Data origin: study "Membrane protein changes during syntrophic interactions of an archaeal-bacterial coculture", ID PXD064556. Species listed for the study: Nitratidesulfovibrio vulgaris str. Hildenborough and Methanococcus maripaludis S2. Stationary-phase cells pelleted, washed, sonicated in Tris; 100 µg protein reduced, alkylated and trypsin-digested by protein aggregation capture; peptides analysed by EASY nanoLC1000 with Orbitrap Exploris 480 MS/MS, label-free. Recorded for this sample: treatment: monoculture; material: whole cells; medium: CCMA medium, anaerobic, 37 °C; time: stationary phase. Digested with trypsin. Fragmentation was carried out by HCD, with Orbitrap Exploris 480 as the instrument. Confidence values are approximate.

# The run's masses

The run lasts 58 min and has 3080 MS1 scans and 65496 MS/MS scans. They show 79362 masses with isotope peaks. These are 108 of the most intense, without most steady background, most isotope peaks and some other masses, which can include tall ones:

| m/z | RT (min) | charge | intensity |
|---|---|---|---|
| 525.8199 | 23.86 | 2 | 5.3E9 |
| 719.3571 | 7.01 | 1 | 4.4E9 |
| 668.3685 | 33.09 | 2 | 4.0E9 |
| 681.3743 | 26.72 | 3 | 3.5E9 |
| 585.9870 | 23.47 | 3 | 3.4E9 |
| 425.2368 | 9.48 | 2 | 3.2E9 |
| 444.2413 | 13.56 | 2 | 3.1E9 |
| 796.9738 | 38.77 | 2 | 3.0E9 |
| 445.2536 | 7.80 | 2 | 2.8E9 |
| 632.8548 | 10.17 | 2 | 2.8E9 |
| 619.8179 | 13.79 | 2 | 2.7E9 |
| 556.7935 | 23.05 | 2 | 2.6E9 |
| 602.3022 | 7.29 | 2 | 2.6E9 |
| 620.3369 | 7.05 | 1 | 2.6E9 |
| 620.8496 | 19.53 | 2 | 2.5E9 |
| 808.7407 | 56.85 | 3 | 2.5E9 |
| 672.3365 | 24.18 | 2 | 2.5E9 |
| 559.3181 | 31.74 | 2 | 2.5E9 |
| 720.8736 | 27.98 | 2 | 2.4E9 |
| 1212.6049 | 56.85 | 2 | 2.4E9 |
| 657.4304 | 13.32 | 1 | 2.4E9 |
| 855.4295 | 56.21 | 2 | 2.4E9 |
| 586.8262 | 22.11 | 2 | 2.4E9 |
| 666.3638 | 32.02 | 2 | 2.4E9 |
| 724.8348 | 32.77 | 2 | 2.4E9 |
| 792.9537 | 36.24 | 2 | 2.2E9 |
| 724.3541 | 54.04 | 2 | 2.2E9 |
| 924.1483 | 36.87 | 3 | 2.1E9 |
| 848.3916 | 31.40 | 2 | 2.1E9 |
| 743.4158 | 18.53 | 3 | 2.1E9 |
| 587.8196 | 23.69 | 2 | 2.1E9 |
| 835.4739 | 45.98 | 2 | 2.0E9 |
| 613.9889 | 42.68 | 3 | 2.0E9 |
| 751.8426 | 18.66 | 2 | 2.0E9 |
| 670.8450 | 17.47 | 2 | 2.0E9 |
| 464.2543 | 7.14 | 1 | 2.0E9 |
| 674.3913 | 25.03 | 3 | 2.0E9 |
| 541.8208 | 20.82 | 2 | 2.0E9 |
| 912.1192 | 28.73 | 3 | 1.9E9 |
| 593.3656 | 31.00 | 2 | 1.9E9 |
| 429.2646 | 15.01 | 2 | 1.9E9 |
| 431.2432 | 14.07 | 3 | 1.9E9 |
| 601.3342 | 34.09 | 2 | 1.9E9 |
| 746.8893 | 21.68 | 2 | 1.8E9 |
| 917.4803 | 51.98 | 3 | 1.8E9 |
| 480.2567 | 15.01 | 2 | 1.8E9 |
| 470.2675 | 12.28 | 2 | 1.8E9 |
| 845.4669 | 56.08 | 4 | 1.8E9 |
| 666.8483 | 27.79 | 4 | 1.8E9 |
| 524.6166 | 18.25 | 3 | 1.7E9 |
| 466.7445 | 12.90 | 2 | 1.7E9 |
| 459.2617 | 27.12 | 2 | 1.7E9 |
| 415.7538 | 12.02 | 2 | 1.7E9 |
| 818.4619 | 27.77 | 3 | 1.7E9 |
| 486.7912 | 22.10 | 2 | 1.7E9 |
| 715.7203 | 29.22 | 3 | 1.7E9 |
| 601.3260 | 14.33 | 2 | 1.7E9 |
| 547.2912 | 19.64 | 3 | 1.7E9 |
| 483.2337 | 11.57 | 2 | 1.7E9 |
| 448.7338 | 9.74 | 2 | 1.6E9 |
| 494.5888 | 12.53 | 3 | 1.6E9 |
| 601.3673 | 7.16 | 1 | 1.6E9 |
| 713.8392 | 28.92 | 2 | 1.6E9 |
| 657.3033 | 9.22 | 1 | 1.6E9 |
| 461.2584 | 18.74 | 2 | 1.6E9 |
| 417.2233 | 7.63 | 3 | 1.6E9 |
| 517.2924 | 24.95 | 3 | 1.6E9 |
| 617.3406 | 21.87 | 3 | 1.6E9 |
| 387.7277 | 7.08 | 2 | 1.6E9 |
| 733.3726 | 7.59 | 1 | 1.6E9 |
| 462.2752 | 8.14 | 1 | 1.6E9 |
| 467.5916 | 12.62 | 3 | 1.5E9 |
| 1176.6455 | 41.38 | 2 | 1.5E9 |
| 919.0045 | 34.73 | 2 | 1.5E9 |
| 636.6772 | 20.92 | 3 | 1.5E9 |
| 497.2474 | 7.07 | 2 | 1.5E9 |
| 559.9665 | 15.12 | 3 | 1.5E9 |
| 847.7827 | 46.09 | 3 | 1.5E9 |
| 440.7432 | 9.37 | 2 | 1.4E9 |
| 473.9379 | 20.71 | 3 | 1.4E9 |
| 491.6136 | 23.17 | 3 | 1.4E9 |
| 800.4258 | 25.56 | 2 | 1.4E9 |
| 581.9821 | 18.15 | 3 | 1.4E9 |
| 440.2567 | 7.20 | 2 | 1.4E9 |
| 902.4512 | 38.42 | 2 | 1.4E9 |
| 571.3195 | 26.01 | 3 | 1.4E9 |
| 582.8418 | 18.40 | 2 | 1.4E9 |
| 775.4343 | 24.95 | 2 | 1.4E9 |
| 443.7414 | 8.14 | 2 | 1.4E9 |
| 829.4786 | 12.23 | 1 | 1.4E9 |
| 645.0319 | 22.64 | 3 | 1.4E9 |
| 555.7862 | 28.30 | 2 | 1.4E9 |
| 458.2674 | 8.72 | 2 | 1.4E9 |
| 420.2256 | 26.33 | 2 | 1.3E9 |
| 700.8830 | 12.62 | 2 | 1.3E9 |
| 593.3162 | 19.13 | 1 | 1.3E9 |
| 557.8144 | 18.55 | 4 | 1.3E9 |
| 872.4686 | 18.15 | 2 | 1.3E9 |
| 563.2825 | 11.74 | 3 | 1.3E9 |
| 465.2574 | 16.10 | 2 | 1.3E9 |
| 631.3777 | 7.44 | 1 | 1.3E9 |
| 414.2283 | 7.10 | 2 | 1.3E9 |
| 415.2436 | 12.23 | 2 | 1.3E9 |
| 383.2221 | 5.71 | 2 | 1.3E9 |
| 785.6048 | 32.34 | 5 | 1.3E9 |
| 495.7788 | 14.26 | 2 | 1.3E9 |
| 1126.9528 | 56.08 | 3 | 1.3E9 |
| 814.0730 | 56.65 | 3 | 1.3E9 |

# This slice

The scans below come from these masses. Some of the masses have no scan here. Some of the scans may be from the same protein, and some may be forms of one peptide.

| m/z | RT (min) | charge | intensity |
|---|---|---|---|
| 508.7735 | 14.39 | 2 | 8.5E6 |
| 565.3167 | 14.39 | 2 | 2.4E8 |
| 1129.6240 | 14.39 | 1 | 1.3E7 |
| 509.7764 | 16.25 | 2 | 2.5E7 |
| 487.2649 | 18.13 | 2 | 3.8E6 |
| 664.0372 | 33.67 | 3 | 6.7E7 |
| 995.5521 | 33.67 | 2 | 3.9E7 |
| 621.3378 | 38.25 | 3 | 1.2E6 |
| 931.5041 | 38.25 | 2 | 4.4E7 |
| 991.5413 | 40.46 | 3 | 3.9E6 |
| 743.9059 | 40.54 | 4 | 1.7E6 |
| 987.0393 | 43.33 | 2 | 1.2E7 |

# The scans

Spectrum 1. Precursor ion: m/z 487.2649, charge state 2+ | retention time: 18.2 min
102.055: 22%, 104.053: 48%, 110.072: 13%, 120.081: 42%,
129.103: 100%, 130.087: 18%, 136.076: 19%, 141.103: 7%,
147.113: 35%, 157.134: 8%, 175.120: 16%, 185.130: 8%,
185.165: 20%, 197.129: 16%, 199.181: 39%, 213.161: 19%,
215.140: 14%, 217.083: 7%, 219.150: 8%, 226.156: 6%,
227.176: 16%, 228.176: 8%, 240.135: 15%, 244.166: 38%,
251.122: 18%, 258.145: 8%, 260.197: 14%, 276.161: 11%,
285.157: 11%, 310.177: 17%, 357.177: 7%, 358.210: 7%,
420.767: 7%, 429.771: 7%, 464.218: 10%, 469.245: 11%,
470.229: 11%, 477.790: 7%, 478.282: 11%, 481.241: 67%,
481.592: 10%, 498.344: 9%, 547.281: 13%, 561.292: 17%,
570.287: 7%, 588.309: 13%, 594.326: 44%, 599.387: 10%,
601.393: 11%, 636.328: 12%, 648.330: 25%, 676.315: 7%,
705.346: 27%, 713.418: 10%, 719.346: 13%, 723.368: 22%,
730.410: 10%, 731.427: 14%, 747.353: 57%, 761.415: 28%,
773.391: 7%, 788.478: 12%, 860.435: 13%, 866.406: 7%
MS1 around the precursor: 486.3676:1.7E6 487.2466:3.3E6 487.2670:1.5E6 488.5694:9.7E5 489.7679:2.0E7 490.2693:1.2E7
ID: IIADLGDEK
Confidence: 0.99
Fragment assignments: y1-H2O 129.103, y7 747.353, a2 199.181, y1 147.113, imm(E) 102.055, y1-NH3 130.087, y5 561.292, b2 227.176, y8 860.435, y2 276.161, y2-H2O 258.145, y6 676.315

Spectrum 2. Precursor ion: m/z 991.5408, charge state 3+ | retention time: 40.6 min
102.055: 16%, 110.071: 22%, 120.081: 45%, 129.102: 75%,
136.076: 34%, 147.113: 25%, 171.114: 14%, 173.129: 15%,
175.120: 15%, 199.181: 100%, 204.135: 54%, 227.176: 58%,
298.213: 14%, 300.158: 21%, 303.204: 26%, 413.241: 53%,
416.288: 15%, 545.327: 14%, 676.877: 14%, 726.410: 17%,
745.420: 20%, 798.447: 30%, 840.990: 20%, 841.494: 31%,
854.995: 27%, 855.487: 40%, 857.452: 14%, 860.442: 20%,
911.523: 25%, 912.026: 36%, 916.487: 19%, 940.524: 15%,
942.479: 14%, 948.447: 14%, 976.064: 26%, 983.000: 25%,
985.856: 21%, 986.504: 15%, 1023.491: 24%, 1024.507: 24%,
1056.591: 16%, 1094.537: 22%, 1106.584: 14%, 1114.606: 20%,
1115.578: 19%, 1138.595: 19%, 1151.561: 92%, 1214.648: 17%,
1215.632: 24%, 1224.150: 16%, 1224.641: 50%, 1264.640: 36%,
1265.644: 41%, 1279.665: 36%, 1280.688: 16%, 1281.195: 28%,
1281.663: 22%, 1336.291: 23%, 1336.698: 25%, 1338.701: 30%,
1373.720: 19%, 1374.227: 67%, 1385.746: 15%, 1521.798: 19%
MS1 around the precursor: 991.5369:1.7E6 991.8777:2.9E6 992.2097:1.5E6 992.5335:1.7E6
ID: IIADLGDEKRQIVSGLIGAYDAEELVGK
Confidence: 0.99
Fragment assignments: a2 199.181, y11 1151.561, y1-H2O 129.102, b2 227.176, y2 204.135, b4 413.241, y12 isotope 1265.644, b17 2+ isotope 912.026, y12 1264.640, imm(Y) 136.076, b15 2+ 798.447, y24 2+ isotope 1281.195, b16 2+ 854.995, y3 303.204, b17 2+ 911.523, y1 147.113, y23-NH3 2+ 1215.632, y9 1023.491, y10 1094.537, IAD internal 300.158, parent-NH3 3+ 985.856, y7 745.420, b21 2+ 1114.606, y8 860.442, y15 1521.798, y26 2+ 1373.720, b13 2+ 726.410, b23 2+ 1214.648, imm(E) 102.055, y23 2+ 1224.150, y24 2+ 1280.688, y4 416.288, y5 545.327, b12 2+ 676.877, LG internal 171.114, b3 298.213

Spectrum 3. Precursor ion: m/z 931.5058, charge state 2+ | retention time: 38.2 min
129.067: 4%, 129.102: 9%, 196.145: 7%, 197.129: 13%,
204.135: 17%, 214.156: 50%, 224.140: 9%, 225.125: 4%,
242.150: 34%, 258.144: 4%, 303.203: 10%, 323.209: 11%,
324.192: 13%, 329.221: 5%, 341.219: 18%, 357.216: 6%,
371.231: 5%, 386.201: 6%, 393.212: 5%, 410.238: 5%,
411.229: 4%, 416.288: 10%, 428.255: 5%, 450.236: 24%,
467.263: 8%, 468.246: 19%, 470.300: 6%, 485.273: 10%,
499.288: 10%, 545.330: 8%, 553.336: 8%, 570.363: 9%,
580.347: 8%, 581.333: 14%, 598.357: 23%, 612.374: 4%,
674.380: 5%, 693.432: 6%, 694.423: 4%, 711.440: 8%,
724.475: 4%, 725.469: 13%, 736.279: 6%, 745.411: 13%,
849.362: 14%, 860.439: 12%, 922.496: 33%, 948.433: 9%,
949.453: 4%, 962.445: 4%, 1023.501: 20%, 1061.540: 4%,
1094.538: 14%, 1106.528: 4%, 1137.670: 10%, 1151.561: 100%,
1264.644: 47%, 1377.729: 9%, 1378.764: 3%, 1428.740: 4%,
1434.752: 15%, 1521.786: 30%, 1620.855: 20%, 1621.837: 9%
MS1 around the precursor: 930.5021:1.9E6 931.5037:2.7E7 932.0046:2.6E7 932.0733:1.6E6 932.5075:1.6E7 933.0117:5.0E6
Relative to scan 2, the neutral mass is about 1110.60 Da lighter. The peaks in common include scan 2's y5, y7, y8, y9, y10, y11, y12 and y15.
ID: QIVSGLIGAYDAEELVGK
Confidence: 0.99
Fragment assignments: y11 1151.561, a2 214.156, y12 1264.644, b2 242.150, parent-H2O 2+ 922.496, y15 1521.786, b6 598.357, y9 1023.501, y16 1620.855, b5-NH3 468.246, b3 341.219, y2 204.135, y14 1434.752, b6-NH3 581.333, y10 1094.538, y7 745.411, b3-NH3 324.192, y8 860.439, b3-H2O 323.209, y4 416.288, b5 485.273, y3 303.203, y13 1377.729, b2-H2O 224.140, a6 570.363, y1-H2O 129.102, b7 711.440, b6-H2O 580.347, y5 545.330, b5-H2O 467.263, IVSG internal 357.216, b7-H2O 693.432, y6 674.380, SGLI internal 371.231, b4-H2O 410.238, b4 428.255, SGL internal 258.144, GA internal 129.067, b4-NH3 411.229, b2-NH3 225.125

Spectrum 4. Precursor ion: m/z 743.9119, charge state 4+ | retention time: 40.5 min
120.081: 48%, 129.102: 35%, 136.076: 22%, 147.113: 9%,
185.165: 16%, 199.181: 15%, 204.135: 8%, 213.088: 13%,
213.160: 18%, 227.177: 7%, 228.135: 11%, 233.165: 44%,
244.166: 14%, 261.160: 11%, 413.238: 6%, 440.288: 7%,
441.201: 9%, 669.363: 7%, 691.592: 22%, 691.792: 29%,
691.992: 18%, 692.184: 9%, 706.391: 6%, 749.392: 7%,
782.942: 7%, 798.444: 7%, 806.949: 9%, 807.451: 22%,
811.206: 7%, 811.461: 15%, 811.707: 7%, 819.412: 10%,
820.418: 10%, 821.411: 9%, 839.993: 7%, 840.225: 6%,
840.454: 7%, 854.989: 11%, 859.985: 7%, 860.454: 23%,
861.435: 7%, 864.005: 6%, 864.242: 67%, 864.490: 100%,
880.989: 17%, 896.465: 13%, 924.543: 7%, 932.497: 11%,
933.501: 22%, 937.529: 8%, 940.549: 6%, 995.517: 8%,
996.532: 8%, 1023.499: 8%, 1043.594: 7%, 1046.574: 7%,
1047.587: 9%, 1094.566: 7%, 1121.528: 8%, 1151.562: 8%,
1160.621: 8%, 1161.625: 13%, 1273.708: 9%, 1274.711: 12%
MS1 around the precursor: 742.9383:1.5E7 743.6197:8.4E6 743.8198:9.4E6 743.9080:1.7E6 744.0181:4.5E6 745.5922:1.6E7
The same neutral mass as scan 2, at another charge and at about the same time. Shared peaks include that scan's b2, b4, b15 2+, b16 2+, y1, y2, y9 and y11.
ID: IIADLGDEKRQIVSGLIGAYDAEELVGK
Confidence: 0.90
Fragment assignments: y1-H2O 129.102, imm(Y) 136.076, a2 199.181, b16 2+ 854.989, y1 147.113, y2 204.135, y9 1023.499, y11 1151.562, b2 227.177, b15 2+ 798.444, b4 413.238

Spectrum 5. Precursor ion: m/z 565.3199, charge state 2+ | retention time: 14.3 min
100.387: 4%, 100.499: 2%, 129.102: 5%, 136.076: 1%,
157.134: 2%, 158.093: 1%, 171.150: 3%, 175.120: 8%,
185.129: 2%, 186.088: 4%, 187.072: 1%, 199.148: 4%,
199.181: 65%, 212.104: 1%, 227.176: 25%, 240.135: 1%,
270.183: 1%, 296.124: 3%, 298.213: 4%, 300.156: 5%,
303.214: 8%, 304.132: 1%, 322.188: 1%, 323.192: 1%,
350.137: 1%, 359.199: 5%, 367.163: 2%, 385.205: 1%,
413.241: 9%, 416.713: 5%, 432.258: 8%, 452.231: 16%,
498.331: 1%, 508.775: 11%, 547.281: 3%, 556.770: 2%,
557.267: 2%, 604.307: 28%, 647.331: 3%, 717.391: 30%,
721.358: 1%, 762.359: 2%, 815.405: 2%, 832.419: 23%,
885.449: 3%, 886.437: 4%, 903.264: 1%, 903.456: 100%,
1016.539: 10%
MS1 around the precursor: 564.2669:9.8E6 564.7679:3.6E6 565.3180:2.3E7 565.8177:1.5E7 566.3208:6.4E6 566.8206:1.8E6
Relative to scan 1, the neutral mass is about 156.11 Da heavier. The peaks in common include scan 1's b2. Shifted by that mass: scan 1's y1 to 303.214 (y2 here), y5 to 717.391 (y6 here), y6 to 832.419 (y7 here), y7 to 903.456 (y8 here), y8 to 1016.539 (y9 here).
ID: IIADLGDEKR
Confidence: 0.99
Fragment assignments: y8 903.456, a2 199.181, y6 717.391, y5 604.307, b2 227.176, y7 832.419, y8 2+ 452.231, y9 2+ 508.775, y9 1016.539, b4 413.241, y3 432.258, y2 303.214, y1 175.120, y6 2+ 359.199, y7 2+ 416.713, IAD internal 300.156, y8-NH3 886.437, b3 298.213, y8-H2O 885.449, y4 547.281, IA-CO internal 157.134, IA internal 185.129, y1-NH3 158.093, AD internal 187.072

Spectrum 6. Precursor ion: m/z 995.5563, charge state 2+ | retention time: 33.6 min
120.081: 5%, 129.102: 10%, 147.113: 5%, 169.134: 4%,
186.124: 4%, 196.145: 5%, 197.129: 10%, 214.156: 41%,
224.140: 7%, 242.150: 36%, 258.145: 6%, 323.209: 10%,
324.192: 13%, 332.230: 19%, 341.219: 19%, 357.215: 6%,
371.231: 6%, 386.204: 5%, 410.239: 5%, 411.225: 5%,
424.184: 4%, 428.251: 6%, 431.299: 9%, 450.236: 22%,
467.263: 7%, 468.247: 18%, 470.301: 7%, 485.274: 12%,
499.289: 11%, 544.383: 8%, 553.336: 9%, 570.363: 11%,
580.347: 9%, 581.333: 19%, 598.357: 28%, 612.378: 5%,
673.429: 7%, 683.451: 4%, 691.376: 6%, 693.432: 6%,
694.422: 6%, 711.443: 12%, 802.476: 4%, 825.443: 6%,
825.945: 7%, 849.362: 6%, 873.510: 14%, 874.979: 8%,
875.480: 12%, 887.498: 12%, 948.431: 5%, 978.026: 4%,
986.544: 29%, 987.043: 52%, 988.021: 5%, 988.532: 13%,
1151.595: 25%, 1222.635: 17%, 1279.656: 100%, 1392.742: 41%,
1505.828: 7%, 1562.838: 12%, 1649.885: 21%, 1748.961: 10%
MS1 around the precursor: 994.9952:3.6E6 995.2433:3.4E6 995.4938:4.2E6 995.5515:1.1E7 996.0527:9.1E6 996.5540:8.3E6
Relative to scan 3, the neutral mass is about 128.10 Da heavier. The peaks in common include scan 3's b2, b3, b4, b5, b6 and b7. Moved by the same mass: that scan's y2 to 332.230 (y3 here), y3 to 431.299 (y4 here), y4 to 544.383 (y5 here), y5 to 673.429 (y6 here), y6 to 802.476 (y7 here).
ID: QIVSGLIGAYDAEELVGKK
Confidence: 0.99
Fragment assignments: y12 1279.656, parent-NH3 2+ 987.043, y13 1392.742, a2 214.156, b2 242.150, parent-H2O 2+ 986.544, b6 598.357, y10 1151.595, y16 1649.885, b6-NH3 581.333, b3 341.219, y3 332.230, b5-NH3 468.247, y11 1222.635, y8 873.510, b3-NH3 324.192, y9 988.532, b5 485.274, y17 2+ isotope 875.480, b7 711.443, y15 1562.838, a6 570.363, y17 1748.961, b3-H2O 323.209, y1-H2O 129.102, y4 431.299, b6-H2O 580.347, y5 544.383, y17 2+ 874.979, b2-H2O 224.140, b5-H2O 467.263, y14 1505.828, y6 673.429, y16 2+ isotope 825.945, IVSG internal 357.215, b7-H2O 693.432, b4 428.251, b7-NH3 694.422, y16 2+ 825.443, SGL internal 258.145, SGLI internal 371.231, b4-H2O 410.239, b4-NH3 411.225, y1 147.113, GK internal 186.124, y7 802.476, a7 683.451

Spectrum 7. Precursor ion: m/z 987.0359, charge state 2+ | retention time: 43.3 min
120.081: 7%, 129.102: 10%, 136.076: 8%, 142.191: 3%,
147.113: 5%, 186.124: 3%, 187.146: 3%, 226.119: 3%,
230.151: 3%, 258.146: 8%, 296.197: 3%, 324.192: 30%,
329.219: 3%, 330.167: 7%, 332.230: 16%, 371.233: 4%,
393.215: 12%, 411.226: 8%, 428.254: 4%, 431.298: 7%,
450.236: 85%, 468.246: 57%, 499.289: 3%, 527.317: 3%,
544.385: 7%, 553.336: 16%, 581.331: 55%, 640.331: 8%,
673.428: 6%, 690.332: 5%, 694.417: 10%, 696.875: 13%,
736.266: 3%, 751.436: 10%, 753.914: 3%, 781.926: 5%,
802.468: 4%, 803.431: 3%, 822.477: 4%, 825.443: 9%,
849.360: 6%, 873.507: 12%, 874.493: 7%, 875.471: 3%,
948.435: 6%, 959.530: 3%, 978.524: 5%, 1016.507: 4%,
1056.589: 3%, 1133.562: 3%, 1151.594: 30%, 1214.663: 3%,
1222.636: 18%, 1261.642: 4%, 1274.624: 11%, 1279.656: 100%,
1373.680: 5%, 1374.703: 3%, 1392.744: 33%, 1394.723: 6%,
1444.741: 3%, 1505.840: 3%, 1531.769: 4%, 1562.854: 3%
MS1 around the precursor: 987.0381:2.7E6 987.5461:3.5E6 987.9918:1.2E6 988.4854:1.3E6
Compared with scan 6, this peptide measures about 17.04 Da lighter. Recurring here: that scan's y8, y10, y11, y12, y13, y14, y15 and y16 2+. Shifted by that mass: scan 6's b6 to 581.331, b7 to 694.417.
ID: [-17.0265]-QIVSGLIGAYDAEELVGKK
Confidence: 0.99
Fragment assignments: y12 1279.656, b5-H2O 450.236, b5 468.246, b6 581.331, y13 1392.744, y10 1151.594, b3 324.192, y11 1222.636, y3 332.230, a6 553.336, y13 2+ 696.875, y8 873.507, b4-H2O 393.215, b7 694.417, y1-H2O 129.102, b8 751.436, y16 2+ 825.443, imm(Y) 136.076, SGL internal 258.146, b4 411.226, y12 2+ 640.331, y5 544.385, y4 431.298, y6 673.428, parent-NH3 2+ 978.524, y15 2+ 781.926, y1 147.113, SGLI internal 371.233, y7 802.468, y12-H2O 1261.642, b9 822.477, a3 296.197, y15 1562.854, y14 1505.840, GK internal 186.124
Looks chimeric with: TLDISAVSNAQAIADEVEK (2+), giving b3 330.167, y6 690.332, y12 1274.624, y14 1444.741, y15 1531.769

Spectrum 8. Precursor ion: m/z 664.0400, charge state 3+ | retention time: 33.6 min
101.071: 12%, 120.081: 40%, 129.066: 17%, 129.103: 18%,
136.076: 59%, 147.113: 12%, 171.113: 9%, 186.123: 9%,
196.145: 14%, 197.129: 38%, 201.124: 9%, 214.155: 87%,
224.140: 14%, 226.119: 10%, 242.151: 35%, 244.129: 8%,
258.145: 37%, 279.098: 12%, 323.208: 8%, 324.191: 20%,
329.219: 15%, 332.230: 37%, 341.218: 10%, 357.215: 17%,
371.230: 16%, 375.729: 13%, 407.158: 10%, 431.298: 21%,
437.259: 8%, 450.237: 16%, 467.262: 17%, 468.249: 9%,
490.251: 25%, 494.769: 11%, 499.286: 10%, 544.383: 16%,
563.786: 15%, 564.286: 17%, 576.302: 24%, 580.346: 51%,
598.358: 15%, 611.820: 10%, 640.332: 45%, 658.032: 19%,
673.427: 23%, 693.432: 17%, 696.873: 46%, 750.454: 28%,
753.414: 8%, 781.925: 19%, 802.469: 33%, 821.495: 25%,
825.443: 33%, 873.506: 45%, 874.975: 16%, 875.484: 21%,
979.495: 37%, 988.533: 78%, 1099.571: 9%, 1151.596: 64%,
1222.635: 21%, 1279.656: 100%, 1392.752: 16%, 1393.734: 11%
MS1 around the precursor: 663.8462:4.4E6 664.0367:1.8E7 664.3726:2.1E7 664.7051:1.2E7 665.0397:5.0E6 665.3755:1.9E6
The same neutral mass as scan 6, at another charge and at about the same time. The peaks in common include scan 6's y8, y9, y10, y11, y12, y13, y16 2+ and y17 2+.
ID: QIVSGLIGAYDAEELVGKK
Confidence: 0.99
Fragment assignments: y12 1279.656, a2 214.155, y9 988.533, y10 1151.596, imm(Y) 136.076, b6-H2O 580.346, y13 2+ 696.873, y8 873.506, y12 2+ 640.332, y3 332.230, SGL internal 258.145, b2 242.151, y16 2+ 825.443, y7 802.469, b8-H2O 750.454, b9-H2O 821.495, y10 2+ 576.302, y6 673.427, y17 2+ isotope 875.484, y4 431.298, y11 1222.635, b3-NH3 324.191, parent-H2O 3+ 658.032, y15 2+ 781.925, y1-H2O 129.103, b7-H2O 693.432, b5-H2O 467.262, GA internal 129.066, IVSG internal 357.215, y17 2+ 874.975, SGLI internal 371.230, y5 544.383, y13 1392.752, b6 598.358, b2-H2O 224.140, YD internal 279.098, a1 101.071, y1 147.113, y9 2+ 494.769, y11 2+ 611.820, GAYD internal 407.158, VSG-H2O internal 226.119, b3 341.218, GL internal 171.113, b5-NH3 468.249, GK internal 186.123, b11-H2O 1099.571, y8 2+ 437.259, VSG internal 244.129, y14 2+ 753.414, b3-H2O 323.208

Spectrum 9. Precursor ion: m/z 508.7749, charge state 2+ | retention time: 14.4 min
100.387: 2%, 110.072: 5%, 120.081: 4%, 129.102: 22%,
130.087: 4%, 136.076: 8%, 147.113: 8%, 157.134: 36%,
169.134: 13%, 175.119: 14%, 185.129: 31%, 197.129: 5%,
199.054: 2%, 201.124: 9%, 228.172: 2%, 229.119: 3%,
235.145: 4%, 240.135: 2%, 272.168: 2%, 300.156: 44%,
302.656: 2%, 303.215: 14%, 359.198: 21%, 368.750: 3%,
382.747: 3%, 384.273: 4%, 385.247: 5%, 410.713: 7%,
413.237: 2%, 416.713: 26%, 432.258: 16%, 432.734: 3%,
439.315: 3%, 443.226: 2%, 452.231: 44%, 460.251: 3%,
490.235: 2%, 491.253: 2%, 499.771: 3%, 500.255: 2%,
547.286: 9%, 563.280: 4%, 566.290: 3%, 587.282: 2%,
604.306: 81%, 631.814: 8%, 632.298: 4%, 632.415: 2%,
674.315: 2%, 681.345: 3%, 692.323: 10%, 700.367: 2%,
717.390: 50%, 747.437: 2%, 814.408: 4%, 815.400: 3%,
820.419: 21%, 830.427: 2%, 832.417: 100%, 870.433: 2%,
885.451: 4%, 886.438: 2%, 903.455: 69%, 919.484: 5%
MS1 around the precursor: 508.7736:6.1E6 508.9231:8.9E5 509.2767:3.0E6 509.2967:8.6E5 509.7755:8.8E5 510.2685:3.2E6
Relative to scan 5, this peptide measures about 113.09 Da lighter. The two peak together, so the shorter may have broken off the longer in the ion source. Recurring here: that scan's y4, y5, y6, y6 2+, y7, y7 2+, y8 and y8 2+. Shifted by that mass: that scan's b3 to 185.129 (b2 here), b4 to 300.156 (b3 here).
ID: IADLGDEKR
Confidence: 0.99
Fragment assignments: y7 832.417, y5 604.306, y8 903.455, y6 717.390, y8 2+ 452.231, b3 300.156, a2 157.134, b2 185.129, y7 2+ 416.713, y6 2+ 359.198, y3 432.258, y1 175.119, y2 303.215, DL-CO internal 201.124, y4 547.286, a4 385.247, y7-H2O 814.408, y8-H2O 885.451, parent-H2O 2+ 499.771, DL internal 229.119, parent-NH3 2+ 500.255, y5-NH3 587.282, y8-H2O 2+ 443.226, y6-NH3 700.367, b4 413.237, y5 2+ 302.656

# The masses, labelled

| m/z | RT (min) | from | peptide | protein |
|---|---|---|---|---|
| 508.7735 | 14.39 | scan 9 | IADLGDEKR | metG |
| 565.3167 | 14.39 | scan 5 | IIADLGDEKR | metG |
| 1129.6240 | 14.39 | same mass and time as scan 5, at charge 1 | IIADLGDEKR | metG |
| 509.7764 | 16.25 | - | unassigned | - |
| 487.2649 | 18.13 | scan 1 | IIADLGDEK | metG |
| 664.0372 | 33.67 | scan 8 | QIVSGLIGAYDAEELVGKK | metG |
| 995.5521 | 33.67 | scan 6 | QIVSGLIGAYDAEELVGKK | metG |
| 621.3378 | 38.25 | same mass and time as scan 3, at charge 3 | QIVSGLIGAYDAEELVGK | metG |
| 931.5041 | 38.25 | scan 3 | QIVSGLIGAYDAEELVGK | metG |
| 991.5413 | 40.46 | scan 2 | IIADLGDEKRQIVSGLIGAYDAEELVGK | metG |
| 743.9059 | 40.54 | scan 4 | IIADLGDEKRQIVSGLIGAYDAEELVGK | metG |
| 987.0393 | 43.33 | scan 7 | [-17.0265]-QIVSGLIGAYDAEELVGKK | metG |

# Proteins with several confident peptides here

- Scans 1, 2, 3, 4, 5, 6, 7, 8 and 9: 6 peptides of Methionine--tRNA ligase (metG, Q6M0E5). These scans cover residues 589-617 of its 663 residues.